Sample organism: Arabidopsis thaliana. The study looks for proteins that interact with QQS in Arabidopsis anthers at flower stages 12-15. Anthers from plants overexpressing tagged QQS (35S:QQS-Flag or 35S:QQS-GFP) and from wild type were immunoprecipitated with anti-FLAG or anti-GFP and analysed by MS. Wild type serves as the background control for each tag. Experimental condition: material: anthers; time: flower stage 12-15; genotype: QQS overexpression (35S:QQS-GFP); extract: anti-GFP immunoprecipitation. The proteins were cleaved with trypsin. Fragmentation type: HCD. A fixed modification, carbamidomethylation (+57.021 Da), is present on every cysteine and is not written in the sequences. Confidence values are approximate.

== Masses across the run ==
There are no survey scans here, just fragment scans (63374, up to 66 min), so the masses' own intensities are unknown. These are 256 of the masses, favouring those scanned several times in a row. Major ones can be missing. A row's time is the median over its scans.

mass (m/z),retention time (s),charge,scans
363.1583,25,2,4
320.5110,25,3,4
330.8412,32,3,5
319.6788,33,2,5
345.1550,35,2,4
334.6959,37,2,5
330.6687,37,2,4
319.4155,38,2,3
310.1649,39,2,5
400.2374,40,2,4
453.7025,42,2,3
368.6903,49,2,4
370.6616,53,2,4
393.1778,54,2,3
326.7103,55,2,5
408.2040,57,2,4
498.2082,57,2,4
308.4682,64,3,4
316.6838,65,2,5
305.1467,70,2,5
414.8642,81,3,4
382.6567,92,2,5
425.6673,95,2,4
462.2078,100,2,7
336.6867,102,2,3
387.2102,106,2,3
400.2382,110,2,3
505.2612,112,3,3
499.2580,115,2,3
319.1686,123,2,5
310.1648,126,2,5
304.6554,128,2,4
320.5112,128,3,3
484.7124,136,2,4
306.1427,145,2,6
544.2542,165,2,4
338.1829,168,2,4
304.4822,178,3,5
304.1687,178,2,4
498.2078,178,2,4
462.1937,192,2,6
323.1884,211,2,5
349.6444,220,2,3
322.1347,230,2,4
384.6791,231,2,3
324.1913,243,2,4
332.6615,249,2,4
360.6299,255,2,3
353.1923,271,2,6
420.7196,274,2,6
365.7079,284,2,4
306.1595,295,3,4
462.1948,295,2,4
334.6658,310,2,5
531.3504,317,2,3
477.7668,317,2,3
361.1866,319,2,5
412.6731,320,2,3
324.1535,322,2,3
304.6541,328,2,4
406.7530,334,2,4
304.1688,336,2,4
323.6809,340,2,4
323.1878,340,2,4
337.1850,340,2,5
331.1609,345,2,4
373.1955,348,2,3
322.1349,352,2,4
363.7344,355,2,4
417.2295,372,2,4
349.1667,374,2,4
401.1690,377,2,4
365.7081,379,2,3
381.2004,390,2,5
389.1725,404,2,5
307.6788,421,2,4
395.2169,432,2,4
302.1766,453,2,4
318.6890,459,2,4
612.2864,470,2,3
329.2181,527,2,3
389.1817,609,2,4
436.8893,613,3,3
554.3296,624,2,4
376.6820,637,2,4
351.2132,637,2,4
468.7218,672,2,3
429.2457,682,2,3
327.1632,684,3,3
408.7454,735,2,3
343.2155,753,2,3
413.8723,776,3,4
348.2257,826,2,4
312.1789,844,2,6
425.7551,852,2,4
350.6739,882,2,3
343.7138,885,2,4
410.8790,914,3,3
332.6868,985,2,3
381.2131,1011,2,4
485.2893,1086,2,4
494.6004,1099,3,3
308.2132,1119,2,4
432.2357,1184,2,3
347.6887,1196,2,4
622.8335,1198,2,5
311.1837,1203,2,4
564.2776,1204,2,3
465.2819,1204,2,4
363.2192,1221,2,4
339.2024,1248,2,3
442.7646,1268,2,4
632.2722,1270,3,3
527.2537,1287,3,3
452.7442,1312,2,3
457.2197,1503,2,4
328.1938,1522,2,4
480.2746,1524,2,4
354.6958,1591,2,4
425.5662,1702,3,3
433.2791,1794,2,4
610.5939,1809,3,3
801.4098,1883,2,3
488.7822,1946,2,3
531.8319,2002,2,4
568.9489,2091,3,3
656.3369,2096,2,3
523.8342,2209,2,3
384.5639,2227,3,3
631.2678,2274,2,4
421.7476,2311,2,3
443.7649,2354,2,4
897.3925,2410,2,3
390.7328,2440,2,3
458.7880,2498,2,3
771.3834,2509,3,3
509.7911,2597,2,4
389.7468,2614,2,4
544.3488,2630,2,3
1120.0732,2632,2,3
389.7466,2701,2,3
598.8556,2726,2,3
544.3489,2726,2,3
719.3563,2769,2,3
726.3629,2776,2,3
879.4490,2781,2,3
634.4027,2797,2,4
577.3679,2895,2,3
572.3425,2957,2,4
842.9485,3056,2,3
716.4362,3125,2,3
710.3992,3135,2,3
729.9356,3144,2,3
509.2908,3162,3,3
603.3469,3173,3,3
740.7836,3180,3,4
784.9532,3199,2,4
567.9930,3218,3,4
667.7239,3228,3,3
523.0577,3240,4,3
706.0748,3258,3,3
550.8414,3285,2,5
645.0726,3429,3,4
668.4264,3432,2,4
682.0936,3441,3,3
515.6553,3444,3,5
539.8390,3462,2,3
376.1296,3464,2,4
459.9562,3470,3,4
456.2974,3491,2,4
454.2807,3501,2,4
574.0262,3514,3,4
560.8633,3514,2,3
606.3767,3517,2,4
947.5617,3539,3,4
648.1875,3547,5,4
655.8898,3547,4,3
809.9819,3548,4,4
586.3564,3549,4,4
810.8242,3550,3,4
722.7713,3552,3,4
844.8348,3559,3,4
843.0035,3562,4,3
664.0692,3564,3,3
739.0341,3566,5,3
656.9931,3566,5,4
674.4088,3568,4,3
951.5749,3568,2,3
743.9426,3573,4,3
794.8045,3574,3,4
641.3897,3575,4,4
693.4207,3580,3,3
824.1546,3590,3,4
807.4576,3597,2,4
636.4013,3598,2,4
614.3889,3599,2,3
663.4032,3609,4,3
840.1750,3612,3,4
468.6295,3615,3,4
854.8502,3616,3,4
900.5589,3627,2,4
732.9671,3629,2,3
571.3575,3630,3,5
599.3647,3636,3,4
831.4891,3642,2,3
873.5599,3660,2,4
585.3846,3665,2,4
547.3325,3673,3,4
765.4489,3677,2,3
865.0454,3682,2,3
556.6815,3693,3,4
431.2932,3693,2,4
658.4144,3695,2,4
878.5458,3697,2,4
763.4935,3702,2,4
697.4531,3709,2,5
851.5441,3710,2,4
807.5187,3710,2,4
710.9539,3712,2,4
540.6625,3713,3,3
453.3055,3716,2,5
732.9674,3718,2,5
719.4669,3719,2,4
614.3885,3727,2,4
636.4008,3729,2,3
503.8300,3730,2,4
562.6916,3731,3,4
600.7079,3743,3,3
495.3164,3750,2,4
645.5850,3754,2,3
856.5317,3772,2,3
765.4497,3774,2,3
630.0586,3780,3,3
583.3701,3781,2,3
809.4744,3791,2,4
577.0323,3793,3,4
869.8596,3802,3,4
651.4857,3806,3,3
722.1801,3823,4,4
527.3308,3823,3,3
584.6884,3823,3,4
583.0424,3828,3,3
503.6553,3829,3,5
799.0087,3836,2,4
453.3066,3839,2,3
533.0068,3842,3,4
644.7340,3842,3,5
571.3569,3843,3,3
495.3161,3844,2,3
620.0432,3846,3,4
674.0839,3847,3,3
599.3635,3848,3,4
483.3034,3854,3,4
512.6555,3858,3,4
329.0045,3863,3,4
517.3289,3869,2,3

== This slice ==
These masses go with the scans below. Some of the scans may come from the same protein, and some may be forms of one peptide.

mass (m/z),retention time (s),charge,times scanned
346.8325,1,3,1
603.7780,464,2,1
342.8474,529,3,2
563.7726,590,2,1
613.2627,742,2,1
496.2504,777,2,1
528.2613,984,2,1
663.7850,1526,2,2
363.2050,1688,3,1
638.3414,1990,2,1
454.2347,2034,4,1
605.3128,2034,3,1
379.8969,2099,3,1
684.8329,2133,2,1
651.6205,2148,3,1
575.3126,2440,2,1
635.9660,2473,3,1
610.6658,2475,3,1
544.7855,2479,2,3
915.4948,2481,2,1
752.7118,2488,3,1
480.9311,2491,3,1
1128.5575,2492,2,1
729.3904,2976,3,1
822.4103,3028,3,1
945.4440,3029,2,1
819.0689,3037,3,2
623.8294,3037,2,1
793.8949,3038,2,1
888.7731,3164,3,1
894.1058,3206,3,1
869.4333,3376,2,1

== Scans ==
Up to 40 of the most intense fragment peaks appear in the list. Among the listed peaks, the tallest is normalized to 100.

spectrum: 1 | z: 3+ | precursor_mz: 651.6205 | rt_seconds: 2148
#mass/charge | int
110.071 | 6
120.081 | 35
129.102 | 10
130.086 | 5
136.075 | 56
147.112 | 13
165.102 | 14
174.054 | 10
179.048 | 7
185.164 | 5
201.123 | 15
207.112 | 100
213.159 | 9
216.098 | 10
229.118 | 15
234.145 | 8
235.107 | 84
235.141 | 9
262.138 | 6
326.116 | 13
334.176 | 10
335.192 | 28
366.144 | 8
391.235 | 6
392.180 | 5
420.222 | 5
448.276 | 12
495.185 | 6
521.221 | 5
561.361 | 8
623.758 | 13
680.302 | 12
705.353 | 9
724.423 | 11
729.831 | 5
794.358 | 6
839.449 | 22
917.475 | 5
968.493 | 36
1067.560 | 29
Peptide call: FW(+31.99)EVICDEHGIDSTGR 40%
Ions assigned: 110.071 (imm. H), 120.081 (imm. F), 366.144 (b2), 420.222 (y4), 495.185 (b3), 623.758 (y11++), 680.302 (y12++), 705.353 (y7), 729.831 (y13++), 794.358 (y14++)

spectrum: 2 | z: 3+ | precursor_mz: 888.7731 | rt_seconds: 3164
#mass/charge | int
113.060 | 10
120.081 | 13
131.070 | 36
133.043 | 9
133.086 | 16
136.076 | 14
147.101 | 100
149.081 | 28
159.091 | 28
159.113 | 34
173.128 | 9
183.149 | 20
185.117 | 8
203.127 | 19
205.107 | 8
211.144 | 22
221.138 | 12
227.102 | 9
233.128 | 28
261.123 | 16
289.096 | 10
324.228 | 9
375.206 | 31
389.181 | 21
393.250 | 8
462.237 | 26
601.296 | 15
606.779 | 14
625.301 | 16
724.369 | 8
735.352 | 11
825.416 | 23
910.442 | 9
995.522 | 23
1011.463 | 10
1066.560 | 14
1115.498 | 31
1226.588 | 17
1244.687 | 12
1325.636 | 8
Peptide call: FPENLPSDSGAPLLCAGITVYSPMK 90%
Ions assigned: 120.081 (imm. F), 133.043 (imm. C(cam)), 136.076 (imm. Y), 261.123 (y2-NH3), 289.096 (int. CAG), 324.228 (int. PLL), 375.206 (y3), 462.237 (y4), 601.296 (b5), 625.301 (y5), 724.369 (y6), 825.416 (y7), 995.522 (y9), 1066.560 (y10), 1115.498 (b11), 1226.588 (y11), 1325.636 (b13)

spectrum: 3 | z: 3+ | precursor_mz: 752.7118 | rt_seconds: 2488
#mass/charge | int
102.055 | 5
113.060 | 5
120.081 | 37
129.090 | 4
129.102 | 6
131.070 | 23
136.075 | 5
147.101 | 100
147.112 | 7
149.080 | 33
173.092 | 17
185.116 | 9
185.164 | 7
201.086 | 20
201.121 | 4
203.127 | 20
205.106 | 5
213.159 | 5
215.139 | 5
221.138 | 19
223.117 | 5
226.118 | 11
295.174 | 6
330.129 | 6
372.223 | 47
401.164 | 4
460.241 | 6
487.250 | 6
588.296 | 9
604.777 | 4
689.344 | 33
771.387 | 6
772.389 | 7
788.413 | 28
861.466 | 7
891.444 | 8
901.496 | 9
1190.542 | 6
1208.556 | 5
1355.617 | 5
Peptide call: AEEAINHLGADSFLVTTDPQK 99%
Ions assigned: 102.055 (imm. E), 120.081 (imm. F), 129.102 (y1-H2O), 147.112 (y1), 173.092 (a2), 185.164 (int. LV-CO), 201.086 (b2), 201.121 (int. VT), 213.159 (int. LV), 226.118 (int. PQ), 330.129 (b3), 372.223 (y3), 401.164 (b4), 487.250 (y4), 588.296 (y5), 604.777 (b12++), 689.344 (y6), 771.387 (y7-NH3), 788.413 (y7), 901.496 (y8), 1190.542 (b12-H2O), 1208.556 (b12), 1355.617 (b13)

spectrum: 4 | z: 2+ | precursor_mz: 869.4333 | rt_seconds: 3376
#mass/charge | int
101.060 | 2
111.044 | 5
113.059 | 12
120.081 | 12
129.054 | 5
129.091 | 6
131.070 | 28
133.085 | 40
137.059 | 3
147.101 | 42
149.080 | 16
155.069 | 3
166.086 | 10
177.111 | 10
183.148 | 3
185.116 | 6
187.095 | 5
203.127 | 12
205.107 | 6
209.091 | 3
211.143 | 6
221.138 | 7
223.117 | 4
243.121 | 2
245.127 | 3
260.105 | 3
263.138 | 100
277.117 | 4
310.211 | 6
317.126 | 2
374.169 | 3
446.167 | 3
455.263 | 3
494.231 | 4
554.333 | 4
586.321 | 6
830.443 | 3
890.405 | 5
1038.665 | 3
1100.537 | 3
Peptide call: VCGLDTPFPLVFEPF 90%
Ions assigned: 120.081 (imm. F), 166.086 (y1), 245.127 (y2-H2O), 260.105 (b2), 263.138 (y2), 310.211 (int. PLV), 317.126 (b3), 374.169 (y3-H2O), 446.167 (int. CGLD), 455.263 (int. PFPL), 554.333 (int. PFPLV), 586.321 (int. PLVFE), 830.443 (y7-H2O), 890.405 (b8), 1100.537 (b10)

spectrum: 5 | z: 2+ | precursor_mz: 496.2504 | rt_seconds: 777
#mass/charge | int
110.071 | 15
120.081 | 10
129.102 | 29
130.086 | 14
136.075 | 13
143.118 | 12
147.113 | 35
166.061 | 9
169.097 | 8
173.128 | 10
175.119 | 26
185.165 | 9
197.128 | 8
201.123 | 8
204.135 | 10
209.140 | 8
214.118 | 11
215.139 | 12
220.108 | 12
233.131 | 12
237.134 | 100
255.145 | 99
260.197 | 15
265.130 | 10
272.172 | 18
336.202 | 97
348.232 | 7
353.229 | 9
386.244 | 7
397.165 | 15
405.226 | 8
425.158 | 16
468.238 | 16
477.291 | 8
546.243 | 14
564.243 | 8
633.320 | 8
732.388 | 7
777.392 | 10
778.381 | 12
Peptide call: VNTLNMDGK 90%
Ions assigned: 129.102 (y1-H2O), 130.086 (y1-NH3), 147.113 (y1), 204.135 (y2), 214.118 (b2), 546.243 (y5-H2O), 564.243 (y5), 778.381 (y7)

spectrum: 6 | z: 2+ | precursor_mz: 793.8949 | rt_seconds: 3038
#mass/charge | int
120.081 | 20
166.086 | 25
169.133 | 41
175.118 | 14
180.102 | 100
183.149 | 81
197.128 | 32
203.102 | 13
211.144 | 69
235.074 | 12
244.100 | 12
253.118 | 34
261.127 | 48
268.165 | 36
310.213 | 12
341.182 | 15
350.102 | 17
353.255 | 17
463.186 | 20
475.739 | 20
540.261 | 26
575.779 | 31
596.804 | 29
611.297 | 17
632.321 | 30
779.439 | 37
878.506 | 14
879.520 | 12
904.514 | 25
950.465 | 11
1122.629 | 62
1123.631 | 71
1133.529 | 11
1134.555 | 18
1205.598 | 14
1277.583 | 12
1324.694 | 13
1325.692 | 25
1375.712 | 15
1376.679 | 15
Peptide call: IPVGSPFDHLEAASF 99%
Ions assigned: 120.081 (imm. F), 166.086 (y1), 183.149 (a2), 211.144 (b2), 253.118 (y2), 310.213 (b3), 341.182 (int. PVGS), 475.739 (b9++), 596.804 (b11++), 632.321 (b12++), 950.465 (b9), 1133.529 (y10), 1277.583 (y12)

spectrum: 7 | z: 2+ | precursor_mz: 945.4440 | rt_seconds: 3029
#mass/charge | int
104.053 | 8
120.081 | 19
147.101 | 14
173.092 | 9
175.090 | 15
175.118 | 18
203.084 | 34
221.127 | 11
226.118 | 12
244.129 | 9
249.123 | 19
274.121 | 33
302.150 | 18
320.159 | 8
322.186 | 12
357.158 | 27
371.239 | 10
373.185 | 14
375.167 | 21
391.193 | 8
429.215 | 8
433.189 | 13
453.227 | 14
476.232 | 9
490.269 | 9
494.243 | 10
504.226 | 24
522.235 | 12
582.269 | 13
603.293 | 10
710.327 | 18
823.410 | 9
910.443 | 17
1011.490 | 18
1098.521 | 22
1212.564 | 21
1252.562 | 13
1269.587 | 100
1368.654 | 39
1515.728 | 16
Peptide call: MAATFVGNSTSIQEMFR 99%
Ions assigned: 104.053 (imm. M), 120.081 (imm. F), 173.092 (int. AT), 175.090 (a2), 175.118 (y1), 203.084 (b2), 221.127 (int. TF-CO), 226.118 (int. AAT-H2O), 244.129 (int. AAT), 249.123 (int. TF), 274.121 (b3), 302.150 (int. ATF-H2O), 320.159 (int. ATF), 322.186 (y2), 357.158 (b4-H2O), 375.167 (b4), 453.227 (y3), 494.243 (a5), 504.226 (b5-H2O), 522.235 (b5), 582.269 (y4), 603.293 (b6-H2O), 710.327 (y5), 823.410 (y6), 910.443 (y7), 1011.490 (y8), 1098.521 (y9), 1212.564 (y10), 1252.562 (y11-NH3), 1269.587 (y11), 1368.654 (y12), 1515.728 (y13)

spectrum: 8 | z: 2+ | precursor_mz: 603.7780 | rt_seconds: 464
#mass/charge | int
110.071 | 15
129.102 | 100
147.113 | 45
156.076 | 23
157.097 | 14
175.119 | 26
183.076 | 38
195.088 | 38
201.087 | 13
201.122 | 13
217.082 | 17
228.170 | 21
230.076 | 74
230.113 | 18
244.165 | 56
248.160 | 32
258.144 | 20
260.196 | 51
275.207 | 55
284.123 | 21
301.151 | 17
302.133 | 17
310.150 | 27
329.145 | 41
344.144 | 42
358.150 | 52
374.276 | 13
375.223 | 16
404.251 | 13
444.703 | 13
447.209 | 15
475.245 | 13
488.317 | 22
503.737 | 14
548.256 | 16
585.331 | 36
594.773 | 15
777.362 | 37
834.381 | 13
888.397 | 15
Peptide call: VGSESDATTDPK 90%
Ions assigned: 129.102 (a2), 147.113 (y1), 157.097 (b2), 244.165 (y2), 594.773 (parent-H2O++), 834.381 (y8)

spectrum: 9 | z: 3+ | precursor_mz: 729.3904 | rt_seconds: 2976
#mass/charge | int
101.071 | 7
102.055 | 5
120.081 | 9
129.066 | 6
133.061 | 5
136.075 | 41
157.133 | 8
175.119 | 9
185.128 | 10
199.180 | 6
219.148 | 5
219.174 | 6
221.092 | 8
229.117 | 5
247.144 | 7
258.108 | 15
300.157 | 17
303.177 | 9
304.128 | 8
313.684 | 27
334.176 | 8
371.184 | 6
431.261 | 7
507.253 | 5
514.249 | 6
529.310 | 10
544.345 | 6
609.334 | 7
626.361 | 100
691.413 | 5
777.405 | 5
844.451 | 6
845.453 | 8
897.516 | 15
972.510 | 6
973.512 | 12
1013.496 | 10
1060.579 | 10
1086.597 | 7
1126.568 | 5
Peptide call: LADVDLSGNQLYGTIPPSLGR 90%
Ions assigned: 101.071 (imm. Q), 136.075 (imm. Y), 157.133 (a2), 175.119 (y1), 185.128 (b2), 221.092 (int. YG), 229.117 (int. DL), 300.157 (b3), 313.684 (y6++), 334.176 (int. LYG), 514.249 (b5), 529.310 (y5), 626.361 (y6), 897.516 (y9), 1013.496 (b10), 1060.579 (y10), 1126.568 (b11)

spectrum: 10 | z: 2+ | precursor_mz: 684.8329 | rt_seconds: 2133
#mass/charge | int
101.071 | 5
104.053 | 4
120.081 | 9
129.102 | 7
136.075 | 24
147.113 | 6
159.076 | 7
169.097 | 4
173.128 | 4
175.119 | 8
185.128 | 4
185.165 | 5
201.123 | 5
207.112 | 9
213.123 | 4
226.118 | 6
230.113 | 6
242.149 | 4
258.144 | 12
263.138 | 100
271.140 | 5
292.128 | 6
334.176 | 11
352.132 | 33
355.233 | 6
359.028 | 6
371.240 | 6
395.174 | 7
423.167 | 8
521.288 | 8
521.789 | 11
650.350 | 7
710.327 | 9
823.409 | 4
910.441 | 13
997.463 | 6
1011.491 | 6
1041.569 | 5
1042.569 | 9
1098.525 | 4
Compared with scan 7, this peptide measures about 521.22 Da lighter. Recurring here: scan 7's y1, y5, y6, y7, y8 and y9.
Peptide call: VGNSTSIQEMFR 99%
Ions assigned: 101.071 (imm. Q), 104.053 (imm. M), 120.081 (imm. F), 129.102 (a2), 175.119 (y1), 271.140 (b3), 710.327 (y5), 823.409 (y6), 910.441 (y7), 1011.491 (y8), 1098.525 (y9)

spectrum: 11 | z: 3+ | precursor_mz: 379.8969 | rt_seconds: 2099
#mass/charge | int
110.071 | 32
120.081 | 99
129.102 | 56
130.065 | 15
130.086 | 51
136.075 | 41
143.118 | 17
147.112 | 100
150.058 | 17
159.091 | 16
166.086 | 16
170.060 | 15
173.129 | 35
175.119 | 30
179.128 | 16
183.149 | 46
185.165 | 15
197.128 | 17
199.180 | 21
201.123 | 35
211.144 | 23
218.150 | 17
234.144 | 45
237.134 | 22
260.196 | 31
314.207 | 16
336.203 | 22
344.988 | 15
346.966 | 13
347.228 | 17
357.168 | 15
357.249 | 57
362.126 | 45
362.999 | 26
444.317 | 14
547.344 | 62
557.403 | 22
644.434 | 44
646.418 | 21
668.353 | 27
Peptide call: VVHFANLPIK 99%
Ions assigned: 110.071 (imm. H), 120.081 (imm. F), 129.102 (y1-H2O), 130.086 (y1-NH3), 147.112 (y1), 179.128 (y3++), 260.196 (y2), 336.203 (b3), 357.249 (y3), 668.353 (b6)

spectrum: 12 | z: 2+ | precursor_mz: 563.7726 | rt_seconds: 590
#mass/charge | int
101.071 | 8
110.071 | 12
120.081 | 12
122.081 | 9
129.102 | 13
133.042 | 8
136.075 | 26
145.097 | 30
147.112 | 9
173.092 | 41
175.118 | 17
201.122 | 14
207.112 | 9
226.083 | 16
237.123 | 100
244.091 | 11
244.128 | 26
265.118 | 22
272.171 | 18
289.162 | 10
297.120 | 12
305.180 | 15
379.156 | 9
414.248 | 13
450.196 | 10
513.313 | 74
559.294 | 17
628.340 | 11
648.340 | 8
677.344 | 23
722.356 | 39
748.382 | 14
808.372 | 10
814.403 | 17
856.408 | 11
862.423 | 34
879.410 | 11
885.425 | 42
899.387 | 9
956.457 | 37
Peptide call: TYNAIGSDGTK 99%
Ions assigned: 129.102 (y1-H2O), 136.075 (imm. Y), 147.112 (y1), 237.123 (a2), 265.118 (b2), 305.180 (y3), 379.156 (b3), 450.196 (b4), 677.344 (y7), 748.382 (y8), 862.423 (y9)

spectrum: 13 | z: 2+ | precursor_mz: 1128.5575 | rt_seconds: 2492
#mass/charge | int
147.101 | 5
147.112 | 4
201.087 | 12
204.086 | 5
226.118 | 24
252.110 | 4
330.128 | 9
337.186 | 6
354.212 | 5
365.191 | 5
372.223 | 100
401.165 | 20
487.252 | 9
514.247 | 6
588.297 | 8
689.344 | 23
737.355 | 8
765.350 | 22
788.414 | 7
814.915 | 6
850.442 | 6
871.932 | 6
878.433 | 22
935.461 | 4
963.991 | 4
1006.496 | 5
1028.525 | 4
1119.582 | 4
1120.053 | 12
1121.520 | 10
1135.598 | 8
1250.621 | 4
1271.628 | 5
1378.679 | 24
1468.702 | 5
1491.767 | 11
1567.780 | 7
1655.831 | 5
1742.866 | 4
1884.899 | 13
The same neutral mass as scan 3, in a different charge state and at about the same time. Recurring here: that scan's b3, b4, y1, y3, y4, y5, y6 and y7.
Peptide call: AEEAINHLGADSFLVTTDPQK 99%
Ions assigned: 147.112 (y1), 201.087 (b2), 226.118 (int. PQ), 252.110 (int. NH), 330.128 (b3), 354.212 (y3-H2O), 365.191 (int. INH), 372.223 (y3), 401.165 (b4), 487.252 (y4), 514.247 (b5), 588.297 (y5), 689.344 (y6), 737.355 (a7), 765.350 (b7), 788.414 (y7), 814.915 (y15++), 850.442 (a8), 871.932 (y16++), 878.433 (b8), 935.461 (b9), 963.991 (y18++), 1006.496 (b10), 1028.525 (y19++), 1120.053 (parent-NH3++), 1121.520 (b11), 1135.598 (y10), 1250.621 (y11), 1378.679 (y13), 1468.702 (b14), 1491.767 (y14), 1567.780 (b15), 1742.866 (y16), 1884.899 (b18)

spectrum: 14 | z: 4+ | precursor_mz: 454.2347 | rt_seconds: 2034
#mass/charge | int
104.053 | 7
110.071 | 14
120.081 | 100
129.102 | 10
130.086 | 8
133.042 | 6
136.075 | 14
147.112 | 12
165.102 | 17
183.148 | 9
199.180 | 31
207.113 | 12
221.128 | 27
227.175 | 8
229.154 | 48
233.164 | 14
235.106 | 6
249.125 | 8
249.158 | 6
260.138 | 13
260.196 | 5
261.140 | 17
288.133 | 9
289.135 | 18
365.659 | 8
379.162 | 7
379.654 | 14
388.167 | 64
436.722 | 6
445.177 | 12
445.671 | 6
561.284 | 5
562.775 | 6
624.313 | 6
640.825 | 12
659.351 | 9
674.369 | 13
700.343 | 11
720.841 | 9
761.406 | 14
Peptide call: ILFCGVCHTDLHTIK 90%
Ions assigned: 110.071 (imm. H), 120.081 (imm. F), 129.102 (y1-H2O), 130.086 (y1-NH3), 133.042 (imm. C(cam)), 147.112 (y1), 199.180 (a2), 227.175 (b2), 260.196 (y2), 562.775 (y9++), 640.825 (y11++), 720.841 (y12++)

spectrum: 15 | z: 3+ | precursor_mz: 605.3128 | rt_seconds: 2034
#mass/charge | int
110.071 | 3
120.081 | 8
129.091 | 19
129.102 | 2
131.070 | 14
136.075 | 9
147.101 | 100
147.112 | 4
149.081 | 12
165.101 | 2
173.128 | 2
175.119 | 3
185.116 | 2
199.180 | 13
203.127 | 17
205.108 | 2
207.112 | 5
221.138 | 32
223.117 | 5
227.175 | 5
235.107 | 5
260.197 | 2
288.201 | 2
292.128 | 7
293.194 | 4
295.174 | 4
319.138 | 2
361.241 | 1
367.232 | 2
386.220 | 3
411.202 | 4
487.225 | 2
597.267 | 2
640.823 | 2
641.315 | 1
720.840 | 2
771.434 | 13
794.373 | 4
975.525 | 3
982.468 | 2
Same neutral mass as scan 14, at another charge and at about the same time. The peaks in common include scan 14's b2, y1, y2, y11++ and y12++.
Peptide call: ILFCGVCHTDLHTIK 90%
Ions assigned: 110.071 (imm. H), 120.081 (imm. F), 129.102 (y1-H2O), 147.112 (y1), 199.180 (a2), 227.175 (b2), 260.197 (y2), 361.241 (y3), 640.823 (y11++), 720.840 (y12++), 794.373 (y13++)

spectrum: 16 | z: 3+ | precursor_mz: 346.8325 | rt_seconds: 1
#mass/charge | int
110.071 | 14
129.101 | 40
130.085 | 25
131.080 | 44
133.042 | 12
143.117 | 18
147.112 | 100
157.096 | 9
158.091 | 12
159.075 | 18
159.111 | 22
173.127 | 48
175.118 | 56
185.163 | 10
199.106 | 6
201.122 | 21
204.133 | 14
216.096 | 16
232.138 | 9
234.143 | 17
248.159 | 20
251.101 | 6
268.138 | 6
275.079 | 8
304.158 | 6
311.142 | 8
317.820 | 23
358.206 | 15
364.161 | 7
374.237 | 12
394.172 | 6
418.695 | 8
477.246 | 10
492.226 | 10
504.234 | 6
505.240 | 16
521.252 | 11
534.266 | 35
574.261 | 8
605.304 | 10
Peptide call: SPETEHPNK 90%
Ions assigned: 110.071 (imm. H), 129.101 (y1-H2O), 130.085 (y1-NH3), 131.080 (y2++), 147.112 (y1), 157.096 (a2), 317.820 (y8+++), 358.206 (y3), 364.161 (int. EHP), 418.695 (y7-H2O++)

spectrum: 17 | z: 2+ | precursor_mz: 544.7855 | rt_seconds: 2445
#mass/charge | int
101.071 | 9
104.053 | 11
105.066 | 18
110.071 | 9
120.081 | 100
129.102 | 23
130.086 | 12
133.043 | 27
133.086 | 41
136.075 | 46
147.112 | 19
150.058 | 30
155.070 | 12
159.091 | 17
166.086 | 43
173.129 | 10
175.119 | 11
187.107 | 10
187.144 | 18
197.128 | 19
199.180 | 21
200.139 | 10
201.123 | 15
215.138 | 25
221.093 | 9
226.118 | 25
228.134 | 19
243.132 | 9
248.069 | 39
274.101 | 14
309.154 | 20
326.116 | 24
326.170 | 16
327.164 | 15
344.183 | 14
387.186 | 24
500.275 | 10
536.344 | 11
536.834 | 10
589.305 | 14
Peptide call: ISGEIPQTLM 65%
Ions assigned: 101.071 (imm. Q), 104.053 (imm. M), 150.058 (y1), 173.129 (a2), 201.123 (b2), 387.186 (b4), 500.275 (b5), 589.305 (y5)

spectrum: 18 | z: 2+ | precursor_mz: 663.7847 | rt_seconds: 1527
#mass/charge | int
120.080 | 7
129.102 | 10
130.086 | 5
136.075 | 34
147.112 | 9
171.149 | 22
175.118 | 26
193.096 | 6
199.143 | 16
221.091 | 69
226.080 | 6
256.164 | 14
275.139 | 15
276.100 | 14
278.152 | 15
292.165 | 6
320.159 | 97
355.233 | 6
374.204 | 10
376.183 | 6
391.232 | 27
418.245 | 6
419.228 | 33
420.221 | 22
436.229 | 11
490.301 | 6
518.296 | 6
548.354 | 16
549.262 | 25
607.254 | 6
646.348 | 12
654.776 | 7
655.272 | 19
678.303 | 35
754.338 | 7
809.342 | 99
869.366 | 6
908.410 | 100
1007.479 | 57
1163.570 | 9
Peptide call: QNNTDVFDDMK 90%
Ions assigned: 120.080 (imm. F), 129.102 (y1-H2O), 130.086 (y1-NH3), 147.112 (y1), 226.080 (b2-NH3), 278.152 (y2), 654.776 (parent-H2O++), 655.272 (y5), 754.338 (y6), 869.366 (y7)

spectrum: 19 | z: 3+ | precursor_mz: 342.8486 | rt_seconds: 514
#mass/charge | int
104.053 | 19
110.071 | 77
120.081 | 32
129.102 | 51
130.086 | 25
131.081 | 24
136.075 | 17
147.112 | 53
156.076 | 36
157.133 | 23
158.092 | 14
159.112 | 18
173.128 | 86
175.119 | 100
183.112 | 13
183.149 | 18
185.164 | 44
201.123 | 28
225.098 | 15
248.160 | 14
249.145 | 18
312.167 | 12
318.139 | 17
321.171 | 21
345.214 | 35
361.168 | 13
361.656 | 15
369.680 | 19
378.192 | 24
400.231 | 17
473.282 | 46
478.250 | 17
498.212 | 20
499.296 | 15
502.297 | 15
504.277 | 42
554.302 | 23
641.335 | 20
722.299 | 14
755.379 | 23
Peptide call: ASINHSLER 99%
Ions assigned: 110.071 (imm. H), 131.081 (a2), 158.092 (y1-NH3), 175.119 (y1), 312.167 (y5-H2O++), 321.171 (y5++), 369.680 (y6-NH3++), 378.192 (y6++), 478.250 (y8++), 504.277 (y4), 641.335 (y5), 755.379 (y6)

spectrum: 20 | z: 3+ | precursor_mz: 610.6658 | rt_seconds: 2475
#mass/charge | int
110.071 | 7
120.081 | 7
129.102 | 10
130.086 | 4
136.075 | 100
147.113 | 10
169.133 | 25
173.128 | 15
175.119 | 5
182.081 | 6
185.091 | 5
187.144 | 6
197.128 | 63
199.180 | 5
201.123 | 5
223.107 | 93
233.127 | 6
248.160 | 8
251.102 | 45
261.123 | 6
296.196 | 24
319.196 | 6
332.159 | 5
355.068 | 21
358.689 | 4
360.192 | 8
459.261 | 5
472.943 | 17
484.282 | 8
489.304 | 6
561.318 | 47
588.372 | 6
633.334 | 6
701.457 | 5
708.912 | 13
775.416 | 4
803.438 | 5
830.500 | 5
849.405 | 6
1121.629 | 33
Peptide call: SYYPVVPGHEIVGIATK 99%
Ions assigned: 110.071 (imm. H), 129.102 (y1-H2O), 130.086 (y1-NH3), 136.075 (imm. Y), 147.113 (y1), 169.133 (int. PV-CO), 197.128 (int. PV), 223.107 (a2), 233.127 (int. YP-CO), 248.160 (y2), 251.102 (b2), 261.123 (int. YP), 296.196 (int. PVV), 319.196 (y3), 360.192 (int. YPV), 459.261 (int. YPVV), 472.943 (y14+++), 484.282 (y9++), 489.304 (y5), 561.318 (y11++), 588.372 (y6), 633.334 (int. PGHEIV), 701.457 (y7), 708.912 (y14++), 830.500 (y8), 1121.629 (y11)

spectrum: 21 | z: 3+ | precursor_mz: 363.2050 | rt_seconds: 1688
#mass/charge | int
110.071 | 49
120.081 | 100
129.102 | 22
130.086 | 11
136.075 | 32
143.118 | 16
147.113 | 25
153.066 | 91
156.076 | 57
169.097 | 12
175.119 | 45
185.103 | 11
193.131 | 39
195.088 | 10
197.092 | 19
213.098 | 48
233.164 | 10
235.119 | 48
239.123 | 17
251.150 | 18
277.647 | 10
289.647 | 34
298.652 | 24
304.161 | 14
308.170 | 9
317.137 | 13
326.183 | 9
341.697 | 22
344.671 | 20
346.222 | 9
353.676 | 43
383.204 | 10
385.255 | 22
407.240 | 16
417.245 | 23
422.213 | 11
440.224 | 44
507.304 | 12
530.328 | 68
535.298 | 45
Peptide call: HLGVAGLGGLGH 99%
Ions assigned: 110.071 (imm. H), 156.076 (y1), 195.088 (y2-H2O), 213.098 (y2), 251.150 (b2), 308.170 (b3), 326.183 (y3), 383.204 (y4), 407.240 (b4), 440.224 (y5), 507.304 (a6), 535.298 (b6)

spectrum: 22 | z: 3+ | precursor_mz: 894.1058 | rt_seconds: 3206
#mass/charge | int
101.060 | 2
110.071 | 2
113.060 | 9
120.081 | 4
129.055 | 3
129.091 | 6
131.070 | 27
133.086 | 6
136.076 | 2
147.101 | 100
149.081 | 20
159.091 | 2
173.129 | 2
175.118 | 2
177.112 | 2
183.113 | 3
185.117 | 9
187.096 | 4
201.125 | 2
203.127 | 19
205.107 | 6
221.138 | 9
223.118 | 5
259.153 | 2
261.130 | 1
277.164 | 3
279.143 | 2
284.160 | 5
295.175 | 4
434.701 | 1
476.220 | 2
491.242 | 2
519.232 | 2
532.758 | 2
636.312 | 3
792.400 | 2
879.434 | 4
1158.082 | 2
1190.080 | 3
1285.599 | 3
Peptide call: LSTPSFGDLNHLISATM(+15.99)SGVTCSLR 90%
Ions assigned: 110.071 (imm. H), 120.081 (imm. F), 173.129 (a2), 175.118 (y1), 183.113 (b2-H2O), 201.125 (b2), 284.160 (b3-H2O), 636.312 (y5), 792.400 (y7), 879.434 (y8), 1158.082 (y22-CH4SO++), 1190.080 (y22++), 1285.599 (y12)

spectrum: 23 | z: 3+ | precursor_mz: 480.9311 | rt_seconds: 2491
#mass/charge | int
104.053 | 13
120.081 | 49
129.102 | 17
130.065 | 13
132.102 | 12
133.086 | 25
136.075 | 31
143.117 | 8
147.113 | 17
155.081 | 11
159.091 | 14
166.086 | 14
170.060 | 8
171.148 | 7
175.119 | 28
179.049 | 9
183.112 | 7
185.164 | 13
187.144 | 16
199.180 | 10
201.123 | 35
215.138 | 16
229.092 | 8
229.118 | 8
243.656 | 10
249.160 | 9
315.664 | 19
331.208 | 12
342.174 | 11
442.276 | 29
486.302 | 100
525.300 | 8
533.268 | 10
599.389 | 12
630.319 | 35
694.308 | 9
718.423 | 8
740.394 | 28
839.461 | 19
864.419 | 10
Peptide call: NNLISGVIPSDVGR 90%
Ions assigned: 175.119 (y1), 229.092 (b2), 315.664 (y6++), 331.208 (y3), 342.174 (b3), 533.268 (y5), 630.319 (y6)

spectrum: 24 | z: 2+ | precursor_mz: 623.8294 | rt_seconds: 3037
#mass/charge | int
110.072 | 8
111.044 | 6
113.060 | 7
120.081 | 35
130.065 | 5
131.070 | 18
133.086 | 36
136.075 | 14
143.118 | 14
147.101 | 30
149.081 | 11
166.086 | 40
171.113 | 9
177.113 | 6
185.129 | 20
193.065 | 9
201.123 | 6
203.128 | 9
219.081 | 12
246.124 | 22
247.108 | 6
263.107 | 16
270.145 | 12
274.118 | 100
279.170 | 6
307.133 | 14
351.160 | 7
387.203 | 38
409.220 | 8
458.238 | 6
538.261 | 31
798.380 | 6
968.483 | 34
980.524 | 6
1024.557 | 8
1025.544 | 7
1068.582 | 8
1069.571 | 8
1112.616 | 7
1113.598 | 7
Peptide call: SALHEPYLGIF 99%
Ions assigned: 110.072 (imm. H), 120.081 (imm. F), 136.075 (imm. Y), 166.086 (y1), 279.170 (y2), 409.220 (b4), 538.261 (b5), 798.380 (b7), 968.483 (b9)

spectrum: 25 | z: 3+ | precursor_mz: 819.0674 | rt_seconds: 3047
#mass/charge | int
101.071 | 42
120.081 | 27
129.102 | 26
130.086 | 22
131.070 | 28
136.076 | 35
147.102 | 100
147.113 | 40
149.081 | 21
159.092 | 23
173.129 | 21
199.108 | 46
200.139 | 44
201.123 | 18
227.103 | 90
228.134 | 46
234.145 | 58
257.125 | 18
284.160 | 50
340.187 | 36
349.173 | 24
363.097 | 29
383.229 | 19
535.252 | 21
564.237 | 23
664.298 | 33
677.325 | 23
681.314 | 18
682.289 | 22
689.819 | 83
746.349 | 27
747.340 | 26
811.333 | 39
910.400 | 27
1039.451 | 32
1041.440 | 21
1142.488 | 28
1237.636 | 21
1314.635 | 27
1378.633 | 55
Peptide call: GSQQYISLTVPELTQQM(+15.99)WDSK 90%
Ions assigned: 101.071 (imm. Q), 129.102 (y1-H2O), 130.086 (y1-NH3), 136.076 (imm. Y), 147.113 (y1), 159.092 (imm. W), 234.145 (y2), 340.187 (int. PEL), 349.173 (y3), 535.252 (y4), 564.237 (b5), 677.325 (b6), 682.289 (y5), 689.819 (y11++), 746.349 (b7-H2O), 1039.451 (y8), 1314.635 (y11-CH4SO), 1378.633 (y11)
Probably mixed in: CSDFSTTIDSSLTMVM(+15.99)GDDMVK, 3+, precursor 819.35. Ions: 363.097 (b3), 664.298 (y6), 811.333 (y7), 910.400 (y8), 1041.440 (y9), 1142.488 (y10)

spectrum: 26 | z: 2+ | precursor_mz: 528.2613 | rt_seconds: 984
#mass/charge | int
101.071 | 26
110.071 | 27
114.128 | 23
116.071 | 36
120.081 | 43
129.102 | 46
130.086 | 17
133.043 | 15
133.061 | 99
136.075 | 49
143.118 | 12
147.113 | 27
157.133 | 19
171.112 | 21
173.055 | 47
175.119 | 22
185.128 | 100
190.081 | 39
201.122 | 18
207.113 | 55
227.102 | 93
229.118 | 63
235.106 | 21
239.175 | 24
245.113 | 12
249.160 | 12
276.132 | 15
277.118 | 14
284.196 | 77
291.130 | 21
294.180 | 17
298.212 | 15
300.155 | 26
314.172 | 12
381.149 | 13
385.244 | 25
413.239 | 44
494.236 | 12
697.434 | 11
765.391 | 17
Peptide call: GGHELSLATGN 99%
Ions assigned: 110.071 (imm. H), 133.061 (y1), 173.055 (y2-NH3), 190.081 (y2), 291.130 (y3), 381.149 (b4), 385.244 (int. LSLA), 494.236 (b5), 765.391 (b8)

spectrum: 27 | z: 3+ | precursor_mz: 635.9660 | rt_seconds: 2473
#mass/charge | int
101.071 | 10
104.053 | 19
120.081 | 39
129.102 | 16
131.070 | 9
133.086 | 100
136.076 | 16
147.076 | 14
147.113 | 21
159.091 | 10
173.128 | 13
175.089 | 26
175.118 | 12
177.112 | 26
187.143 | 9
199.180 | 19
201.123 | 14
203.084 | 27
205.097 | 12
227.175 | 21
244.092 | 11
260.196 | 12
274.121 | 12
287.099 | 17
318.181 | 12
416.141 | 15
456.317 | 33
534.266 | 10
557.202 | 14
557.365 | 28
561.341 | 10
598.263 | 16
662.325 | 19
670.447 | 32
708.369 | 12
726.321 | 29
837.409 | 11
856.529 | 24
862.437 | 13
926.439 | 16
Against scan 7, this peptide measures about 16.00 Da heavier. Shared peaks include that scan's b2, b3 and y1. Moved by the same mass: scan 7's y4 to 598.263, y5 to 726.321, y7 to 926.439.
Peptide call: MAATFVGNSTSIQEM(+15.99)FR 90%
Ions assigned: 101.071 (imm. Q), 104.053 (imm. M), 120.081 (imm. F), 175.089 (a2), 175.118 (y1), 203.084 (b2), 274.121 (b3), 534.266 (y4-CH4SO), 598.263 (y4), 662.325 (y5-CH4SO), 726.321 (y5), 862.437 (y7-CH4SO), 926.439 (y7)
Probably mixed in: DGNEWITPVIK, 2+, precursor 636.34. Ions: 147.113 (y1), 260.196 (y2), 287.099 (b3), 416.141 (b4), 456.317 (y4), 557.365 (y5), 670.447 (y6), 856.529 (y7)

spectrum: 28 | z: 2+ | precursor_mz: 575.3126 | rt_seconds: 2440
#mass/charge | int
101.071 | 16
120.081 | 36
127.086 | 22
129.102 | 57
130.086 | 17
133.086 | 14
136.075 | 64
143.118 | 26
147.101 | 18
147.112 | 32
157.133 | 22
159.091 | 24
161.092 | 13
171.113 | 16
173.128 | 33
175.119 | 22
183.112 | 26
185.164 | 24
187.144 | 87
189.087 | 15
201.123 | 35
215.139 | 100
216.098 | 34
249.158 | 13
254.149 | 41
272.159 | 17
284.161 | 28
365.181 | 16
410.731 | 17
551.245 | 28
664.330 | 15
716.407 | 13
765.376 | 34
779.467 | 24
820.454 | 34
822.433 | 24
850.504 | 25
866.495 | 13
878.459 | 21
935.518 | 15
Peptide call: LSAITIADW(+31.99)K 90%
Ions assigned: 129.102 (y1-H2O), 130.086 (y1-NH3), 147.112 (y1), 159.091 (imm. W), 173.128 (a2), 183.112 (b2-H2O), 201.123 (b2), 254.149 (b3-H2O), 272.159 (b3), 365.181 (y2), 551.245 (y4), 664.330 (y5), 765.376 (y6), 878.459 (y7)

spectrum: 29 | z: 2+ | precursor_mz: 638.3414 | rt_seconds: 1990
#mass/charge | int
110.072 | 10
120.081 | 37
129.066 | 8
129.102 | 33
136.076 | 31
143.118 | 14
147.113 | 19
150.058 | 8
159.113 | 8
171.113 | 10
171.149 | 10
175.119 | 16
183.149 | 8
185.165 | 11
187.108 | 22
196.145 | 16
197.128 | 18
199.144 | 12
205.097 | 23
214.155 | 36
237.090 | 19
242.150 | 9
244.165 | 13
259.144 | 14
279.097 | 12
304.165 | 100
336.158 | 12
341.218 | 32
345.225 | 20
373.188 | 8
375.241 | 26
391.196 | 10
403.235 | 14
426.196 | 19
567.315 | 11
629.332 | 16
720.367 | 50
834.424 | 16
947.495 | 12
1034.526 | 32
Peptide call: QISGGIPYDIGR 80%
Ions assigned: 136.076 (imm. Y), 175.119 (y1), 214.155 (a2), 242.150 (b2), 345.225 (y3), 426.196 (b5-NH3), 629.332 (parent-H2O++), 720.367 (y6), 947.495 (y9), 1034.526 (y10)

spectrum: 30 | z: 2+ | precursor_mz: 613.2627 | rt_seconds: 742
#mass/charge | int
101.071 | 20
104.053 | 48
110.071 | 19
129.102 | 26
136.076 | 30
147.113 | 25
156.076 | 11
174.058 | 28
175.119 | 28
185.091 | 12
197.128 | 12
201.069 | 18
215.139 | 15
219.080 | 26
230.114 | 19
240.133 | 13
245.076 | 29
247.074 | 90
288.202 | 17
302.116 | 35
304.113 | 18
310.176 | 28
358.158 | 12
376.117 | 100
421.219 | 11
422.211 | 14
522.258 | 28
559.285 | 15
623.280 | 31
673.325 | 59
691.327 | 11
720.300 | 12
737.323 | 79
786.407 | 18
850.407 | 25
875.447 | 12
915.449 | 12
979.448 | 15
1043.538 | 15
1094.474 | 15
Peptide call: MDEINTAM(+15.99)ER 99%
Ions assigned: 104.053 (imm. M), 175.119 (y1), 219.080 (a2), 245.076 (int. DE), 247.074 (b2), 358.158 (int. DEI), 376.117 (b3), 559.285 (y5-CH4SO), 623.280 (y5), 673.325 (y6-CH4SO), 720.300 (y6-NH3), 737.323 (y6), 786.407 (y7-CH4SO), 850.407 (y7), 915.449 (y8-CH4SO), 979.448 (y8), 1094.474 (y9)

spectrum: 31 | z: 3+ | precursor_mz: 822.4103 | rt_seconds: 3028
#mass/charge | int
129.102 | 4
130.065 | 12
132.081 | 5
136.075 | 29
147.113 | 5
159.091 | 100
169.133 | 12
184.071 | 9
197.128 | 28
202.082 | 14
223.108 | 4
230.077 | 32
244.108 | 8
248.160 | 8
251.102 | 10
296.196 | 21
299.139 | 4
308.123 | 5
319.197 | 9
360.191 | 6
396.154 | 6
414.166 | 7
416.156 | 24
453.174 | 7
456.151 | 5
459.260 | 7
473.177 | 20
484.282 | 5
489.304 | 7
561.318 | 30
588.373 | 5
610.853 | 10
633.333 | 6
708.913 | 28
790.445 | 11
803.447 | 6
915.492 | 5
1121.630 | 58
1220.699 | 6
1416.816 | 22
Compared with scan 20, this peptide measures about 635.23 Da heavier. The peaks in common include scan 20's y2, y3, y5, y6, y9++, y11, y11++ and y14++.
Peptide call: NDWGYSYYPVVPGHEIVGIATK 99%
Ions assigned: 129.102 (y1-H2O), 136.075 (imm. Y), 147.113 (y1), 159.091 (imm. W), 169.133 (int. PV-CO), 197.128 (int. PV), 202.082 (a2), 223.108 (int. YS-CO), 230.077 (b2), 244.108 (int. WG), 248.160 (y2), 251.102 (int. YS), 296.196 (int. PVV), 308.123 (int. GYS), 319.197 (y3), 360.191 (int. YPV), 396.154 (int. YSY-H2O), 414.166 (int. YSY), 416.156 (b3), 456.151 (b4-NH3), 459.260 (int. YPVV), 473.177 (b4), 484.282 (y9++), 489.304 (y5), 561.318 (y11++), 588.373 (y6), 610.853 (y12++), 633.333 (int. PGHEIV), 708.913 (y14++), 790.445 (y15++), 915.492 (y17++), 1121.630 (y11), 1220.699 (y12), 1416.816 (y14)

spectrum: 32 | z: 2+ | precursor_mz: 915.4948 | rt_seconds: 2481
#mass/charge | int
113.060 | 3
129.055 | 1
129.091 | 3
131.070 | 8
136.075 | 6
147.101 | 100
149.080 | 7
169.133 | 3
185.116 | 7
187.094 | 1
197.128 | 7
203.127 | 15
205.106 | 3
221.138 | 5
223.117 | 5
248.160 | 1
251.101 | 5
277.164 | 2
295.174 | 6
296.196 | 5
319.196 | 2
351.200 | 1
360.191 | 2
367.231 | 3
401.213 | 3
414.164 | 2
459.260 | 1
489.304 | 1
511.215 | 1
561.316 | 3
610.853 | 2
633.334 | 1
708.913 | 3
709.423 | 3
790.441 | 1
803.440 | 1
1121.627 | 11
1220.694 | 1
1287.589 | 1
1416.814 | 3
The same neutral mass as scan 20, at another charge and at about the same time. Shared peaks include that scan's b2, y2, y3, y5, y11, y11++ and y14++.
Peptide call: SYYPVVPGHEIVGIATK 99%
Ions assigned: 136.075 (imm. Y), 248.160 (y2), 251.101 (b2), 319.196 (y3), 414.164 (b3), 489.304 (y5), 511.215 (b4), 561.316 (y11++), 610.853 (y12++), 708.913 (y14++), 790.441 (y15++), 1121.627 (y11), 1220.694 (y12), 1416.814 (y14)

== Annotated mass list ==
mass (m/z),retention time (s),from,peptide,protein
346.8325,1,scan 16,SPETEHPNK,CAD9
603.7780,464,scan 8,VGSESDATTDPK,hypothetical protein (A0A7G2FB81)
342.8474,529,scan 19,ASINHSLER,BCA5
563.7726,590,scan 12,TYNAIGSDGTK,CAD9
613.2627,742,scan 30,MDEINTAM(+15.99)ER,CAD9
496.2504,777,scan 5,VNTLNMDGK,hypothetical protein (A0A7G2FB81)
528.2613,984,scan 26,GGHELSLATGN,CSD1
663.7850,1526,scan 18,QNNTDVFDDMK,BCA5
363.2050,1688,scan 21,HLGVAGLGGLGH,CAD9
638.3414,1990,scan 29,QISGGIPYDIGR (uncertain),"Leucine-rich repeat (LRR) family protein (Q9LT39), if the peptide is right"
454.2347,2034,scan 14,ILFCGVCHTDLHTIK,CAD9
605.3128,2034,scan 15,ILFCGVCHTDLHTIK,CAD9
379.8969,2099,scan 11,VVHFANLPIK,hypothetical protein (A0A7G2FB81)
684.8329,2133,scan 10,VGNSTSIQEMFR,TUBB5 (or a close relative)
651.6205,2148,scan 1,FW(+31.99)EVICDEHGIDSTGR (only a guess),"TUBB5, if the peptide is right"
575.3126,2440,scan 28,LSAITIADW(+31.99)K,Leucine-rich repeat (LRR) family protein (Q9LT39)
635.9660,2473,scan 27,MAATFVGNSTSIQEM(+15.99)FR,TUBB5
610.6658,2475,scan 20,SYYPVVPGHEIVGIATK,CAD9
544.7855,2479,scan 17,ISGEIPQTLM (uncertain),"Leucine-rich repeat (LRR) family protein (Q9LT39), if the peptide is right"
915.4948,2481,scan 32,SYYPVVPGHEIVGIATK,CAD9
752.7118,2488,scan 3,AEEAINHLGADSFLVTTDPQK,CAD9
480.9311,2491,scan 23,NNLISGVIPSDVGR,Leucine-rich repeat (LRR) family protein (Q9LT39)
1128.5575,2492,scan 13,AEEAINHLGADSFLVTTDPQK,CAD9
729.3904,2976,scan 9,LADVDLSGNQLYGTIPPSLGR,Leucine-rich repeat (LRR) family protein (Q9LT39)
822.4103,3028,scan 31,NDWGYSYYPVVPGHEIVGIATK,CAD9
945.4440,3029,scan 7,MAATFVGNSTSIQEMFR,TUBB5
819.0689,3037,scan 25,GSQQYISLTVPELTQQM(+15.99)WDSK,TUBB5
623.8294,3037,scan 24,SALHEPYLGIF,Leucine-rich repeat (LRR) family protein (Q9LT39)
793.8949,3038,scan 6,IPVGSPFDHLEAASF,Leucine-rich repeat (LRR) family protein (Q9LT39)
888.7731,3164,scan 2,FPENLPSDSGAPLLCAGITVYSPMK,CAD9
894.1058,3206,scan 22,LSTPSFGDLNHLISATM(+15.99)SGVTCSLR,TUBB5 (or a close relative)
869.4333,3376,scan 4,VCGLDTPFPLVFEPF,3-methyl-2-oxobutanoate dehydrogenase (2-methylpropanoyl-transferring) (A0A5S9WMK4) (or a close relative)

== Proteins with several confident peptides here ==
- Scans 2, 3, 12, 13, 14, 15, 16, 20, 21, 30, 31 and 32: 9 peptides of Probable cinnamyl alcohol dehydrogenase 9 (CAD9, P42734). These scans cover residues 4-12, 44-80, 123-133, 152-176, 186-197, 220-240 and 330-339 of its 360 residues.
- Scans 5, 8 and 11: 3 peptides of hypothetical protein (AT9943_LOCUS17971, A0A7G2FB81). These scans cover residues 139-150, 751-760 and 801-809 of its 920 residues.
- Scans 6, 9, 23, 24 and 28: 5 peptides of Leucine-rich repeat (LRR) family protein (At3g20820, Q9LT39). These scans cover residues 33-43, 104-113, 184-197, 225-245 and 334-348 of its 365 residues. Scans 17 and 29 may belong here too.
- Scans 7, 10, 22, 25 and 27: 4 peptides of Tubulin beta-5 chain (TUBB5, P29513). These scans cover residues 218-242, 278-298 and 364-380 of its 449 residues. 2 of the peptides could also come from a close relative. Scan 1 may belong here too.
- Scans 18 and 19: 2 peptides of Beta carbonic anhydrase 5, chloroplastic (BCA5, Q94CE3). These scans cover residues 76-86 and 234-242 of its 301 residues.